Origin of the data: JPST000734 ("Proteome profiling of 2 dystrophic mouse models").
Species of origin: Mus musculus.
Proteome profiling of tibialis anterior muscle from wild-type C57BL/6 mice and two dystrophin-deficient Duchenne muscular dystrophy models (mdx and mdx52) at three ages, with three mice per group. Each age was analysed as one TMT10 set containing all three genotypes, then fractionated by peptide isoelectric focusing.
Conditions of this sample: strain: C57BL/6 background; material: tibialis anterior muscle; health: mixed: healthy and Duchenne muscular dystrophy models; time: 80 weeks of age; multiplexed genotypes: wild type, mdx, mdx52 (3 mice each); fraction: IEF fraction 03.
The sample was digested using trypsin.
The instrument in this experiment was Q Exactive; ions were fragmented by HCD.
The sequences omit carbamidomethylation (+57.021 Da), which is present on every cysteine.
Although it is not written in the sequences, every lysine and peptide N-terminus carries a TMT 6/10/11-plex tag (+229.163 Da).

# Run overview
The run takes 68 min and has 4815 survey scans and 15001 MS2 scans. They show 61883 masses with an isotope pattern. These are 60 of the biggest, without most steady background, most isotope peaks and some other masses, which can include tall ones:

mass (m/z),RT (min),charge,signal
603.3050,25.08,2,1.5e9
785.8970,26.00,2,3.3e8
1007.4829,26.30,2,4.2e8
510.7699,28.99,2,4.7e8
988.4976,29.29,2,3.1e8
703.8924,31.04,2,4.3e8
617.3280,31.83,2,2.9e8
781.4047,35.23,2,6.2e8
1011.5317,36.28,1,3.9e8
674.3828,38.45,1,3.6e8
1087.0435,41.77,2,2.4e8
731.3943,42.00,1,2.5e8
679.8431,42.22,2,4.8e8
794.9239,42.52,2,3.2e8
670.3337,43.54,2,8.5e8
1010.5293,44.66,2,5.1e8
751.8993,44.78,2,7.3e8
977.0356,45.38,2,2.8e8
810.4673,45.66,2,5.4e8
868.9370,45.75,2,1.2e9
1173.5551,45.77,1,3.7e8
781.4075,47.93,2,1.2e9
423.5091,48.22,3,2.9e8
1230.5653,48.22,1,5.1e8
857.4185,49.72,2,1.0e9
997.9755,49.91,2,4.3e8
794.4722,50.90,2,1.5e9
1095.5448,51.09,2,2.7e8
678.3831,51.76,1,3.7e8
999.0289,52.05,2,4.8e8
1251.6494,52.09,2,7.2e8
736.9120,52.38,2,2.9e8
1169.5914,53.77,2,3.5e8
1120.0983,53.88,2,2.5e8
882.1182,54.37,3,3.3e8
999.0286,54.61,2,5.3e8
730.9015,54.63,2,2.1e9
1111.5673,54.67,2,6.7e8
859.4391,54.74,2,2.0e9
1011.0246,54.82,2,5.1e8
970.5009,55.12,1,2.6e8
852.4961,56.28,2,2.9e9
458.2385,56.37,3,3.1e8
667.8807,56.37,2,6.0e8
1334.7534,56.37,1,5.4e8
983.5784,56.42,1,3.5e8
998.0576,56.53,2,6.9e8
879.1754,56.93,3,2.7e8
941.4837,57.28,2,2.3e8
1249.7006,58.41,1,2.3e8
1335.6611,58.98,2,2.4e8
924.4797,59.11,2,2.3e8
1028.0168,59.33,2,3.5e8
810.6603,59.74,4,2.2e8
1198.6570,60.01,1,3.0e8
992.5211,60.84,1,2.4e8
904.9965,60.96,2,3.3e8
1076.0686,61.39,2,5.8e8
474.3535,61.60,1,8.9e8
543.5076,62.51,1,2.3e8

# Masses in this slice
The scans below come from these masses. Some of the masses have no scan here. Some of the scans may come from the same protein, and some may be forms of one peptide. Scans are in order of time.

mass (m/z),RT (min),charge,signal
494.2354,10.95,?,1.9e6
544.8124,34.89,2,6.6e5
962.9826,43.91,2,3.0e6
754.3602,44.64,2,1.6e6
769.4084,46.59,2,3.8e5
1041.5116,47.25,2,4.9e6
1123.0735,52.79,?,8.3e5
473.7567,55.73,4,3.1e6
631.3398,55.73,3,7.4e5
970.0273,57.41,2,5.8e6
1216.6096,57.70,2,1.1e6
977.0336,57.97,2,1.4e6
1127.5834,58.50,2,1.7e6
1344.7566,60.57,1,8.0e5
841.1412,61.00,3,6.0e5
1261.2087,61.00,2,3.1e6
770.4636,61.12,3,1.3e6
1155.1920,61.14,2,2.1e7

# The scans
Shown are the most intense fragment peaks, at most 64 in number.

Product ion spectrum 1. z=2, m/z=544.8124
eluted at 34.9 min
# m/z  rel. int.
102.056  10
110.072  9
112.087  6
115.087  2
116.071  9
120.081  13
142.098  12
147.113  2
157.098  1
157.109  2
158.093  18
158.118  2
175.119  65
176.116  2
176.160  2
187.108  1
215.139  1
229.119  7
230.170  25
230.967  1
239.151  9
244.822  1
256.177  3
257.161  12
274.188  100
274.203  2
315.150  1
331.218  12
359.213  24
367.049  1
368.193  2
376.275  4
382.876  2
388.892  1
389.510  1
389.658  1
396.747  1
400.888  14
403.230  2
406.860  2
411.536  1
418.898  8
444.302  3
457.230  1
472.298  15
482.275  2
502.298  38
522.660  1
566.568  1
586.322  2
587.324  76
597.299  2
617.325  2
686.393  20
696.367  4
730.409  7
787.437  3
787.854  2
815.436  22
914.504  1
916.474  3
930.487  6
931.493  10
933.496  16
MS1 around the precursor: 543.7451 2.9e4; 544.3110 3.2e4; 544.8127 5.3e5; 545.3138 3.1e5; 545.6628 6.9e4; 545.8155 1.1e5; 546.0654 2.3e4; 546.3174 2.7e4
Call: EIDVEVR - confident, 99%
Explained peaks:
m/z 175.119: y1
m/z 274.188: y2
m/z 403.230: y3
m/z 502.298: y4
m/z 617.325: y5
m/z 730.409: y6
m/z 359.213: b1
m/z 472.298: b2
m/z 587.324: b3
m/z 686.393: b4
m/z 815.436: b5
m/z 914.504: b6
m/z 157.109: y1-H2O
m/z 158.093: y1-NH3
m/z 256.177: y2-H2O
m/z 257.161: y2-NH3
m/z 331.218: a1
m/z 444.302: a2
m/z 787.437: a5
m/z 229.119: internal ID
m/z 457.230: internal IDVE
m/z 102.056: E immonium
m/z 112.087: R-NH3 immonium
m/z 230.170: whole tag

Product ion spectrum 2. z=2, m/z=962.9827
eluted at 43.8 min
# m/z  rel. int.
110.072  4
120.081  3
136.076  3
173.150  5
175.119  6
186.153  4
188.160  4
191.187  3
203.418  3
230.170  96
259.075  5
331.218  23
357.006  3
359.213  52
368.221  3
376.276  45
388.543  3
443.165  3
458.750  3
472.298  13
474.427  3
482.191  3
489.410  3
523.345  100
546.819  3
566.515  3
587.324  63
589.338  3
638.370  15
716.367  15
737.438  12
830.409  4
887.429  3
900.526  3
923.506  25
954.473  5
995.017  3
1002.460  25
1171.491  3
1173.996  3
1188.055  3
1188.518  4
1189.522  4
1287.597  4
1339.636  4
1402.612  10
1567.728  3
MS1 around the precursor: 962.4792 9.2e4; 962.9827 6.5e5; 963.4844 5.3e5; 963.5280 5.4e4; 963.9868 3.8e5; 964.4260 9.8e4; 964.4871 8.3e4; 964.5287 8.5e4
Call: ELDENGDGEVDFK - confident, 99%
Explained peaks:
m/z 376.276: y1
m/z 523.345: y2
m/z 638.370: y3
m/z 737.438: y4
m/z 923.506: y6
m/z 359.213: b1
m/z 472.298: b2
m/z 587.324: b3
m/z 716.367: b4
m/z 830.409: b5
m/z 887.429: b6
m/z 1002.460: b7
m/z 1188.518: b9
m/z 1287.597: b10
m/z 1402.612: b11
m/z 1171.491: b9-NH3
m/z 331.218: a1
m/z 954.473: parent-NH3++
m/z 120.081: F immonium
m/z 230.170: whole tag
m/z 1189.522: b9 M+1

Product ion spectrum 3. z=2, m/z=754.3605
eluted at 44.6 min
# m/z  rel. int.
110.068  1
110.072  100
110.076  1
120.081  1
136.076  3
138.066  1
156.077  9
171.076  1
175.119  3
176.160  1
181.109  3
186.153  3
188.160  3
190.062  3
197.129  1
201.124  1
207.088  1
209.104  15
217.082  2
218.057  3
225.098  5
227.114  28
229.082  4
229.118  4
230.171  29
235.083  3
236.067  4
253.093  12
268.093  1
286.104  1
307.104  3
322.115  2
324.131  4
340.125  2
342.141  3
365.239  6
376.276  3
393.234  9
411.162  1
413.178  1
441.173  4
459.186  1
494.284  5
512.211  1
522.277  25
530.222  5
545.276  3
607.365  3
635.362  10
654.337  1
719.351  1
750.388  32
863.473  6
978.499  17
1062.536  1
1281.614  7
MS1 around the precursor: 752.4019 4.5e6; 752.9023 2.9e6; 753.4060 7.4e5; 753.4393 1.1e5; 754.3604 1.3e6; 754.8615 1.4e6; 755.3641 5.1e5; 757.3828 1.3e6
Call: YEIDLDTSDHA - confident, 99%
Explained peaks:
m/z 227.114: y2
m/z 342.141: y3
m/z 530.222: y5
m/z 393.234: b1
m/z 522.277: b2
m/z 635.362: b3
m/z 750.388: b4
m/z 863.473: b5
m/z 978.499: b6
m/z 1281.614: b9
m/z 209.104: y2-H2O
m/z 324.131: y3-H2O
m/z 411.162: y4-H2O
m/z 512.211: y5-H2O
m/z 365.239: a1
m/z 494.284: a2
m/z 607.365: a3
m/z 201.124: internal ID-CO
m/z 217.082: internal DT
m/z 225.098: internal DH-CO
m/z 229.118: internal ID
m/z 253.093: internal DH
m/z 322.115: internal SDH-H2O
m/z 340.125: internal SDH
m/z 441.173: internal TSDH
m/z 110.072: H immonium
m/z 136.076: Y immonium
m/z 230.171: whole tag

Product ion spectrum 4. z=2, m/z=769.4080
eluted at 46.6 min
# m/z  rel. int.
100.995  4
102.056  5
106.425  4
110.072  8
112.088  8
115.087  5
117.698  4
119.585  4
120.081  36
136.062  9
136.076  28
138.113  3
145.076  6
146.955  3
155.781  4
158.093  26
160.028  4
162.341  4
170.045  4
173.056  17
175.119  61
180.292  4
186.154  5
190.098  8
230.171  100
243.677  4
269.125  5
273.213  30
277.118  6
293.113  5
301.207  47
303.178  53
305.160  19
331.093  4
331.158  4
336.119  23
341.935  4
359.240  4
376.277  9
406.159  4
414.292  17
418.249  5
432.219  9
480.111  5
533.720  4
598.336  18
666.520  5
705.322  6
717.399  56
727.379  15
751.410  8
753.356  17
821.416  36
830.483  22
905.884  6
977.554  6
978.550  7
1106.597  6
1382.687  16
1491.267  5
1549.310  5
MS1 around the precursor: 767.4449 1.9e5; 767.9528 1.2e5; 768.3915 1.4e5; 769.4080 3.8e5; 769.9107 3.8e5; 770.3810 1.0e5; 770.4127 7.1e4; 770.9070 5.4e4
Call: ALTSDIFEEQR - confident, 99%
Explained peaks:
m/z 175.119: y1
m/z 303.178: y2
m/z 432.219: y3
m/z 821.416: y6
m/z 301.207: b1
m/z 414.292: b2
m/z 717.399: b5
m/z 830.483: b6
m/z 977.554: b7
m/z 1106.597: b8
m/z 158.093: y1-NH3
m/z 273.213: a1
m/z 277.118: internal FE
m/z 406.159: internal FEE
m/z 102.056: E immonium
m/z 112.088: R-NH3 immonium
m/z 120.081: F immonium
m/z 230.171: whole tag
m/z 978.550: b7 M+1

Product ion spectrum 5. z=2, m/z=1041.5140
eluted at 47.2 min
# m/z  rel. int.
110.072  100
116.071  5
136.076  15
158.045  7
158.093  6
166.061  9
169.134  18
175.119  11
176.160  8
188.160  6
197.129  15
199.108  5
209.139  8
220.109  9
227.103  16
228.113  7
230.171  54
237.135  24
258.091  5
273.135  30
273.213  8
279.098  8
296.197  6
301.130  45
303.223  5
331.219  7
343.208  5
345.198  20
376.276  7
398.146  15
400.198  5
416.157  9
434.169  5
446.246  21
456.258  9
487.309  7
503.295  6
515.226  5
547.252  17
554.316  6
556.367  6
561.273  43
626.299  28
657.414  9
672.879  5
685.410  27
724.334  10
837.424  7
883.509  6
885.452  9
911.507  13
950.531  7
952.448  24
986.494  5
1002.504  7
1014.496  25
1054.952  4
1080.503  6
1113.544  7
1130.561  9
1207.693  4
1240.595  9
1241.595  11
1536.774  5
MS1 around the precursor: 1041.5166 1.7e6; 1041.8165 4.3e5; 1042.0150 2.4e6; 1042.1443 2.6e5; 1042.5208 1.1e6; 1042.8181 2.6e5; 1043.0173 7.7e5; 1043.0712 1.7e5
Call: TDDYLDQPCLETINR - fairly confident, 85%
Explained peaks:
m/z 175.119: y1
m/z 503.295: y4
m/z 1002.504: y8
m/z 1130.561: y9
m/z 331.219: b1
m/z 446.246: b2
m/z 561.273: b3
m/z 724.334: b4
m/z 837.424: b5
m/z 952.448: b6
m/z 1080.503: b7
m/z 158.093: y1-NH3
m/z 1113.544: y9-NH3
m/z 303.223: a1
m/z 136.076: Y immonium
m/z 230.171: whole tag

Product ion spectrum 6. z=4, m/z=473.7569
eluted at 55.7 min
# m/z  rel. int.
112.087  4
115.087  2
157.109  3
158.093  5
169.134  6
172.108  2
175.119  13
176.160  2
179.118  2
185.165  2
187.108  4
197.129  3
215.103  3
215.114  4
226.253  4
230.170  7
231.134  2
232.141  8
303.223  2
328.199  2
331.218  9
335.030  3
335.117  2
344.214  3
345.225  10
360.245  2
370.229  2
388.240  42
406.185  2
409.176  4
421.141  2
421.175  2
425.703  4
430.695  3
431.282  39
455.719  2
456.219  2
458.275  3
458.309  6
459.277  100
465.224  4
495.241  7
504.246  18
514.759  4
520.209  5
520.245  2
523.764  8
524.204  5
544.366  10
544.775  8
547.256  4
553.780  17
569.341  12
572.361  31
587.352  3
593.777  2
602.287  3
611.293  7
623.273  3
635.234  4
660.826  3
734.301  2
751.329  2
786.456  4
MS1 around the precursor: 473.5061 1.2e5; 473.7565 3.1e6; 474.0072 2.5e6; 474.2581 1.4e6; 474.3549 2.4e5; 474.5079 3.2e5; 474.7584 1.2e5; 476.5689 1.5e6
Call: TGAIVDVPVGEELLGR and a calcium ion in place of two protons (+37.947 Da), position not fixed by the fragments - fairly confident, 90%
Explained peaks:
m/z 175.119: y1
m/z 232.141: y2
m/z 345.225: y3
m/z 458.309: y4
m/z 587.352: y5
m/z 406.185: y7++
m/z 455.719: y8++
m/z 504.246: y9++
m/z 553.780: y10++
m/z 611.293: y11++
m/z 660.826: y12++
m/z 331.218: b1
m/z 388.240: b2
m/z 459.277: b3
m/z 572.361: b4
m/z 786.456: b6
m/z 157.109: y1-H2O
m/z 158.093: y1-NH3
m/z 215.114: y2-NH3
m/z 328.199: y3-NH3
m/z 569.341: y5-H2O
m/z 495.241: y9-H2O++
m/z 544.775: y10-H2O++
m/z 602.287: y11-H2O++
m/z 370.229: b2-H2O
m/z 303.223: a1
m/z 360.245: a2
m/z 431.282: a3
m/z 544.366: a4
m/z 169.134: internal VP-CO
m/z 187.108: internal VD-CO
m/z 197.129: internal VP
m/z 215.103: internal VD
m/z 421.141: internal PVGE(+37.95)
m/z 112.087: R-NH3 immonium
m/z 230.170: whole tag
m/z 456.219: y8++ M+1

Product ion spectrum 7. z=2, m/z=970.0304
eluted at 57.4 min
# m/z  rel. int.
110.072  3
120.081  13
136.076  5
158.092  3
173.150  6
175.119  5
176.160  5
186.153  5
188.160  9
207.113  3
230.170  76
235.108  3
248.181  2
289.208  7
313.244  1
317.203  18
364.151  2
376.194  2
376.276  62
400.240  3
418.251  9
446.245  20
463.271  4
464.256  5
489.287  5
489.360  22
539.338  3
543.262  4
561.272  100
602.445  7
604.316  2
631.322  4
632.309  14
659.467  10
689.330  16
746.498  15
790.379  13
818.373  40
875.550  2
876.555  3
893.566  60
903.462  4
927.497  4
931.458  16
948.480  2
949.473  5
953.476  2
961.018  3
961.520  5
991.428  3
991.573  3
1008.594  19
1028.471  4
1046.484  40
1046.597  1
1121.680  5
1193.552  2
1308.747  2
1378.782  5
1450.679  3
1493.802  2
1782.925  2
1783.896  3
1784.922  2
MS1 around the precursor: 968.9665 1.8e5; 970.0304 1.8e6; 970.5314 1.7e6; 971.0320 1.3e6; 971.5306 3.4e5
Call: SEDAGELDFSGLLK - confident, 99%
Explained peaks:
m/z 376.276: y1
m/z 489.360: y2
m/z 602.445: y3
m/z 659.467: y4
m/z 746.498: y5
m/z 893.566: y6
m/z 1008.594: y7
m/z 1121.680: y8
m/z 1378.782: y11
m/z 1493.802: y12
m/z 317.203: b1
m/z 446.245: b2
m/z 561.272: b3
m/z 632.309: b4
m/z 689.330: b5
m/z 818.373: b6
m/z 931.458: b7
m/z 1046.484: b8
m/z 1193.552: b9
m/z 1450.679: b12
m/z 875.550: y6-H2O
m/z 991.573: y7-NH3
m/z 543.262: b3-H2O
m/z 1028.471: b8-H2O
m/z 289.208: a1
m/z 418.251: a2
m/z 604.316: a4
m/z 790.379: a6
m/z 903.462: a7
m/z 961.018: parent-H2O++
m/z 961.520: parent-NH3++
m/z 207.113: internal FS-CO
m/z 235.108: internal FS
m/z 120.081: F immonium
m/z 230.170: whole tag

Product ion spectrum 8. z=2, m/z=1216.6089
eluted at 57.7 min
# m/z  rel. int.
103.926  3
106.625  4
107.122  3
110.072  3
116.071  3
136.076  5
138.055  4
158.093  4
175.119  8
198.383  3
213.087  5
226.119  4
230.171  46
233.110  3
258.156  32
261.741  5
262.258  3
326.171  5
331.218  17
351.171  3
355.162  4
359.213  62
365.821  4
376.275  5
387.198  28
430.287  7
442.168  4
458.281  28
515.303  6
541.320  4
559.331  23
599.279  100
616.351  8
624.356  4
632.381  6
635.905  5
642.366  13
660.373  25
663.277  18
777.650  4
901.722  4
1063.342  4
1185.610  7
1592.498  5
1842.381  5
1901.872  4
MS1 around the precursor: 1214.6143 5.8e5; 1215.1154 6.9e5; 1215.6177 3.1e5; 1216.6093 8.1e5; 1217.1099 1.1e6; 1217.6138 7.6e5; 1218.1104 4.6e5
Call: EVTTPQELEALITDPDEM(+15.99)R - fairly confident, 90%
Explained peaks:
m/z 175.119: y1
m/z 663.277: y5
m/z 359.213: b1
m/z 458.281: b2
m/z 559.331: b3
m/z 660.373: b4
m/z 158.093: y1-NH3
m/z 258.156: y2-CH4SO
m/z 387.198: y3-CH4SO
m/z 599.279: y5-CH4SO
m/z 541.320: b3-H2O
m/z 642.366: b4-H2O
m/z 331.218: a1
m/z 430.287: a2
m/z 632.381: a4
m/z 355.162: internal PQE
m/z 230.171: whole tag

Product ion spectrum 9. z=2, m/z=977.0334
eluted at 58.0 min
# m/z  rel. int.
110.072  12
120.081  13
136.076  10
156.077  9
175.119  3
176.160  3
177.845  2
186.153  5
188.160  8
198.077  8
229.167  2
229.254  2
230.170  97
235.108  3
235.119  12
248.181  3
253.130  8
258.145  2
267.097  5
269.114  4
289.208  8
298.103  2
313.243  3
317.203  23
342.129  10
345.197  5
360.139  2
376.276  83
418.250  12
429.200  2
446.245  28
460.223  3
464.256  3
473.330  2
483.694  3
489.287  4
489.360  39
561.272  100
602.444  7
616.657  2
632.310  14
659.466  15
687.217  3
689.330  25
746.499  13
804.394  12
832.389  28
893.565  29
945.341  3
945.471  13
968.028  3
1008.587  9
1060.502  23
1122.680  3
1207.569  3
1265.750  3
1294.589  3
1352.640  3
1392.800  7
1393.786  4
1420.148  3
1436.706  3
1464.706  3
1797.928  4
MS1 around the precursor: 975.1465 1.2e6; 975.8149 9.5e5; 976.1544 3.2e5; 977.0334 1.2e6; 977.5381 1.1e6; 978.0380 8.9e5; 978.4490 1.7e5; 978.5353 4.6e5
Against scan 7, the neutral mass is about 14.01 Da heavier. The peaks in common include scan 7's b5, y1, y2, y3, y4, y5, y6 and y7. Shifted by that mass: scan 7's b6 to 832.389, b7 to 945.471, b8 to 1060.502, b9 to 1207.569, b12 to 1464.706.
Call: SEDAGE(+14.02)LDFSGLLK - fairly confident, 90%
Explained peaks:
m/z 376.276: y1
m/z 489.360: y2
m/z 602.444: y3
m/z 659.466: y4
m/z 746.499: y5
m/z 893.565: y6
m/z 1008.587: y7
m/z 1392.800: y11
m/z 317.203: b1
m/z 446.245: b2
m/z 561.272: b3
m/z 632.310: b4
m/z 689.330: b5
m/z 832.389: b6
m/z 945.471: b7
m/z 1060.502: b8
m/z 1207.569: b9
m/z 1294.589: b10
m/z 1464.706: b12
m/z 289.208: a1
m/z 418.250: a2
m/z 804.394: a6
m/z 1436.706: a12
m/z 968.028: parent-H2O++
m/z 235.108: internal FS
m/z 258.145: internal SGL
m/z 429.200: internal GE(+14.02)LD
m/z 120.081: F immonium
m/z 230.170: whole tag

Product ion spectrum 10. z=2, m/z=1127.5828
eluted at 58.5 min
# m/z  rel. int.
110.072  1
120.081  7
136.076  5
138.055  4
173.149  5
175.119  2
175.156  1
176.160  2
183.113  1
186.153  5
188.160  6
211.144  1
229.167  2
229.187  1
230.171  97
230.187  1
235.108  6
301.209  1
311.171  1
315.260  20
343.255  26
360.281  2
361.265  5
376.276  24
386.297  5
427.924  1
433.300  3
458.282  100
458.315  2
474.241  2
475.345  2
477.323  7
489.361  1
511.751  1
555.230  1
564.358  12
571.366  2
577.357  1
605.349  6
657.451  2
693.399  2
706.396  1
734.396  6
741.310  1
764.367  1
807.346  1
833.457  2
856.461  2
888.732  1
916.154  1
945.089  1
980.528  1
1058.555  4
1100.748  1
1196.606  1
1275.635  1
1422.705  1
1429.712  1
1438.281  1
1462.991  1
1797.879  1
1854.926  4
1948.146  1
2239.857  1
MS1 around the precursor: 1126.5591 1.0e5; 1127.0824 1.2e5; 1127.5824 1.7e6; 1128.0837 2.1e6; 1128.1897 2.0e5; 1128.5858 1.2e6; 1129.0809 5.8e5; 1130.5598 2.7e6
Call: IN(+0.98)FEVFTDTTYESTK - confident, 99%
Explained peaks:
m/z 376.276: y1
m/z 477.323: y2
m/z 564.358: y3
m/z 693.399: y4
m/z 856.461: y5
m/z 1058.555: y7
m/z 343.255: b1
m/z 458.282: b2
m/z 605.349: b3
m/z 734.396: b4
m/z 833.457: b5
m/z 980.528: b6
m/z 1196.606: b8
m/z 315.260: a1
m/z 577.357: a3
m/z 706.396: a4
m/z 120.081: F immonium
m/z 136.076: Y immonium
m/z 230.171: whole tag

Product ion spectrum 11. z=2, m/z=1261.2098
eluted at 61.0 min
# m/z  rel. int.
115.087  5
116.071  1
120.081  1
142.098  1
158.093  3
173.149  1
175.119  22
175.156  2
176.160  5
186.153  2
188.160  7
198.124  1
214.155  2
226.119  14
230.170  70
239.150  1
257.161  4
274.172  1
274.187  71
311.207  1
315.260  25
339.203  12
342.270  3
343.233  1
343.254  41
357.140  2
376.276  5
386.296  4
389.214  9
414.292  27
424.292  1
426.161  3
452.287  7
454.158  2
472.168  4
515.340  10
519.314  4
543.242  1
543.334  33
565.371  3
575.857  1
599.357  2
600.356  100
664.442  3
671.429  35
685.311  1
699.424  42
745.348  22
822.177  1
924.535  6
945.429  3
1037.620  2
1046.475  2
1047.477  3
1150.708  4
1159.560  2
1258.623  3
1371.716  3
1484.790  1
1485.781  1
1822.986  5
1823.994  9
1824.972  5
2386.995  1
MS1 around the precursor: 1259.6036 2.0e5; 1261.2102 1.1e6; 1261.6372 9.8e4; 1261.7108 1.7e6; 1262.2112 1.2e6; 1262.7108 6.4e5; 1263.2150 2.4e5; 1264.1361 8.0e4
Call: IAEGVPQLLIVLTAEPSGDDVR - confident, 99%
Explained peaks:
m/z 175.119: y1
m/z 274.187: y2
m/z 389.214: y3
m/z 745.348: y7
m/z 945.429: y9
m/z 1046.475: y10
m/z 1159.560: y11
m/z 1258.623: y12
m/z 1371.716: y13
m/z 1484.790: y14
m/z 1822.986: y17
m/z 343.254: b1
m/z 414.292: b2
m/z 543.334: b3
m/z 600.356: b4
m/z 699.424: b5
m/z 924.535: b7
m/z 1037.620: b8
m/z 1150.708: b9
m/z 158.093: y1-NH3
m/z 257.161: y2-NH3
m/z 315.260: a1
m/z 386.296: a2
m/z 515.340: a3
m/z 671.429: a5
m/z 198.124: internal PQ-CO
m/z 226.119: internal PQ
m/z 339.203: internal PQL
m/z 357.140: internal PSGD
m/z 452.287: internal PQLL
m/z 472.168: internal PSGDD
m/z 565.371: internal PQLLI
m/z 664.442: internal PQLLIV
m/z 230.170: whole tag
m/z 1485.781: y14 M+1
m/z 1823.994: y17 M+1

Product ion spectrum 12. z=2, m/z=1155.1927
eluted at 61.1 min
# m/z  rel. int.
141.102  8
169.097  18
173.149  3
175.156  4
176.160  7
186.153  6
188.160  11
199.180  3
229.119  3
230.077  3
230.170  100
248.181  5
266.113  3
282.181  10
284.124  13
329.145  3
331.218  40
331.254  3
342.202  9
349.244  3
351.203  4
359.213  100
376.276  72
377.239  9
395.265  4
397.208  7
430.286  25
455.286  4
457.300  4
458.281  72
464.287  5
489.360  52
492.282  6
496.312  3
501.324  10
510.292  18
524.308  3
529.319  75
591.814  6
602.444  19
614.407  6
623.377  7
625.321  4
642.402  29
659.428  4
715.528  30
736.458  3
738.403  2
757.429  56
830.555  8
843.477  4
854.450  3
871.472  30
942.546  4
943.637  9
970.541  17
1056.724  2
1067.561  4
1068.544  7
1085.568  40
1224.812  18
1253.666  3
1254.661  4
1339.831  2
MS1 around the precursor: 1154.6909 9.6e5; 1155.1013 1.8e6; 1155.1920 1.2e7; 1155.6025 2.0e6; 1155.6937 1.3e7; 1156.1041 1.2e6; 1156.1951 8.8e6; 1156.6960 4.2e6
Call: EVALDNVDPAILDLIIK - confident, 99%
Explained peaks:
m/z 376.276: y1
m/z 489.360: y2
m/z 602.444: y3
m/z 715.528: y4
m/z 830.555: y5
m/z 943.637: y6
m/z 1056.724: y7
m/z 1224.812: y9
m/z 1339.831: y10
m/z 359.213: b1
m/z 458.281: b2
m/z 529.319: b3
m/z 642.402: b4
m/z 757.429: b5
m/z 871.472: b6
m/z 970.541: b7
m/z 1085.568: b8
m/z 1253.666: b10
m/z 854.450: b6-NH3
m/z 1067.561: b8-H2O
m/z 1068.544: b8-NH3
m/z 331.218: a1
m/z 430.286: a2
m/z 501.324: a3
m/z 614.407: a4
m/z 843.477: a6
m/z 942.546: a7
m/z 141.102: internal PA-CO
m/z 169.097: internal PA
m/z 229.119: internal LD
m/z 230.077: internal DN
m/z 282.181: internal PAI
m/z 284.124: internal DPA
m/z 329.145: internal DNV
m/z 342.202: internal ILD
m/z 395.265: internal PAIL
m/z 397.208: internal DPAI
m/z 455.286: internal ILDL
m/z 510.292: internal PAILD
m/z 623.377: internal PAILDL
m/z 230.170: whole tag
m/z 1254.661: b10 M+1

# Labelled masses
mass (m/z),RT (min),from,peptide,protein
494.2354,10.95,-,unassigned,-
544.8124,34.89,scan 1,EIDVEVR,Pdha1
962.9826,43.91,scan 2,ELDENGDGEVDFK,S100a1
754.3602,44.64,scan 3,YEIDLDTSDHA,Pfkm
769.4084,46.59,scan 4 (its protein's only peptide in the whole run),ALTSDIFEEQR,Nqo2 (rests on one peptide)
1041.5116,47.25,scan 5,TDDYLDQPCLETINR,-
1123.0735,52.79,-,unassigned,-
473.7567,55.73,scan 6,TGAIVDVPVGEELLGR + a calcium ion in place of two protons (+37.947 Da) (site open),Atp5f1a
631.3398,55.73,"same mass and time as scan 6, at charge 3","TGAIVDVPVGEELLGR plus a calcium ion in place of two protons (+37.947 Da), site not determined",Atp5f1a
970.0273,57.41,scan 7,SEDAGELDFSGLLK,Mybpc2
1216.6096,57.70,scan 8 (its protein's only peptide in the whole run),EVTTPQELEALITDPDEM(+15.99)R,Fem1aa (or a close relative) (rests on one peptide)
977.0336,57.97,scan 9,SEDAGE(+14.02)LDFSGLLK,Mybpc2
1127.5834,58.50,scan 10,IN(+0.98)FEVFTDTTYESTK,Mybpc2
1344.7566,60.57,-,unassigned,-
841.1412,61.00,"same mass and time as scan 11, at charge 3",IAEGVPQLLIVLTAEPSGDDVR,Col6a3
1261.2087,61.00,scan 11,IAEGVPQLLIVLTAEPSGDDVR,Col6a3
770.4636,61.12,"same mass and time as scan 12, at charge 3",EVALDNVDPAILDLIIK,Klhl41
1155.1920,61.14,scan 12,EVALDNVDPAILDLIIK,Klhl41

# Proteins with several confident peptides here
- Scans 7, 9 and 10: 2 peptides of Myosin-binding protein C, fast-type (Mybpc2, Q5XKE0). These scans cover residues 172-185 and 683-697 of its 1136 residues.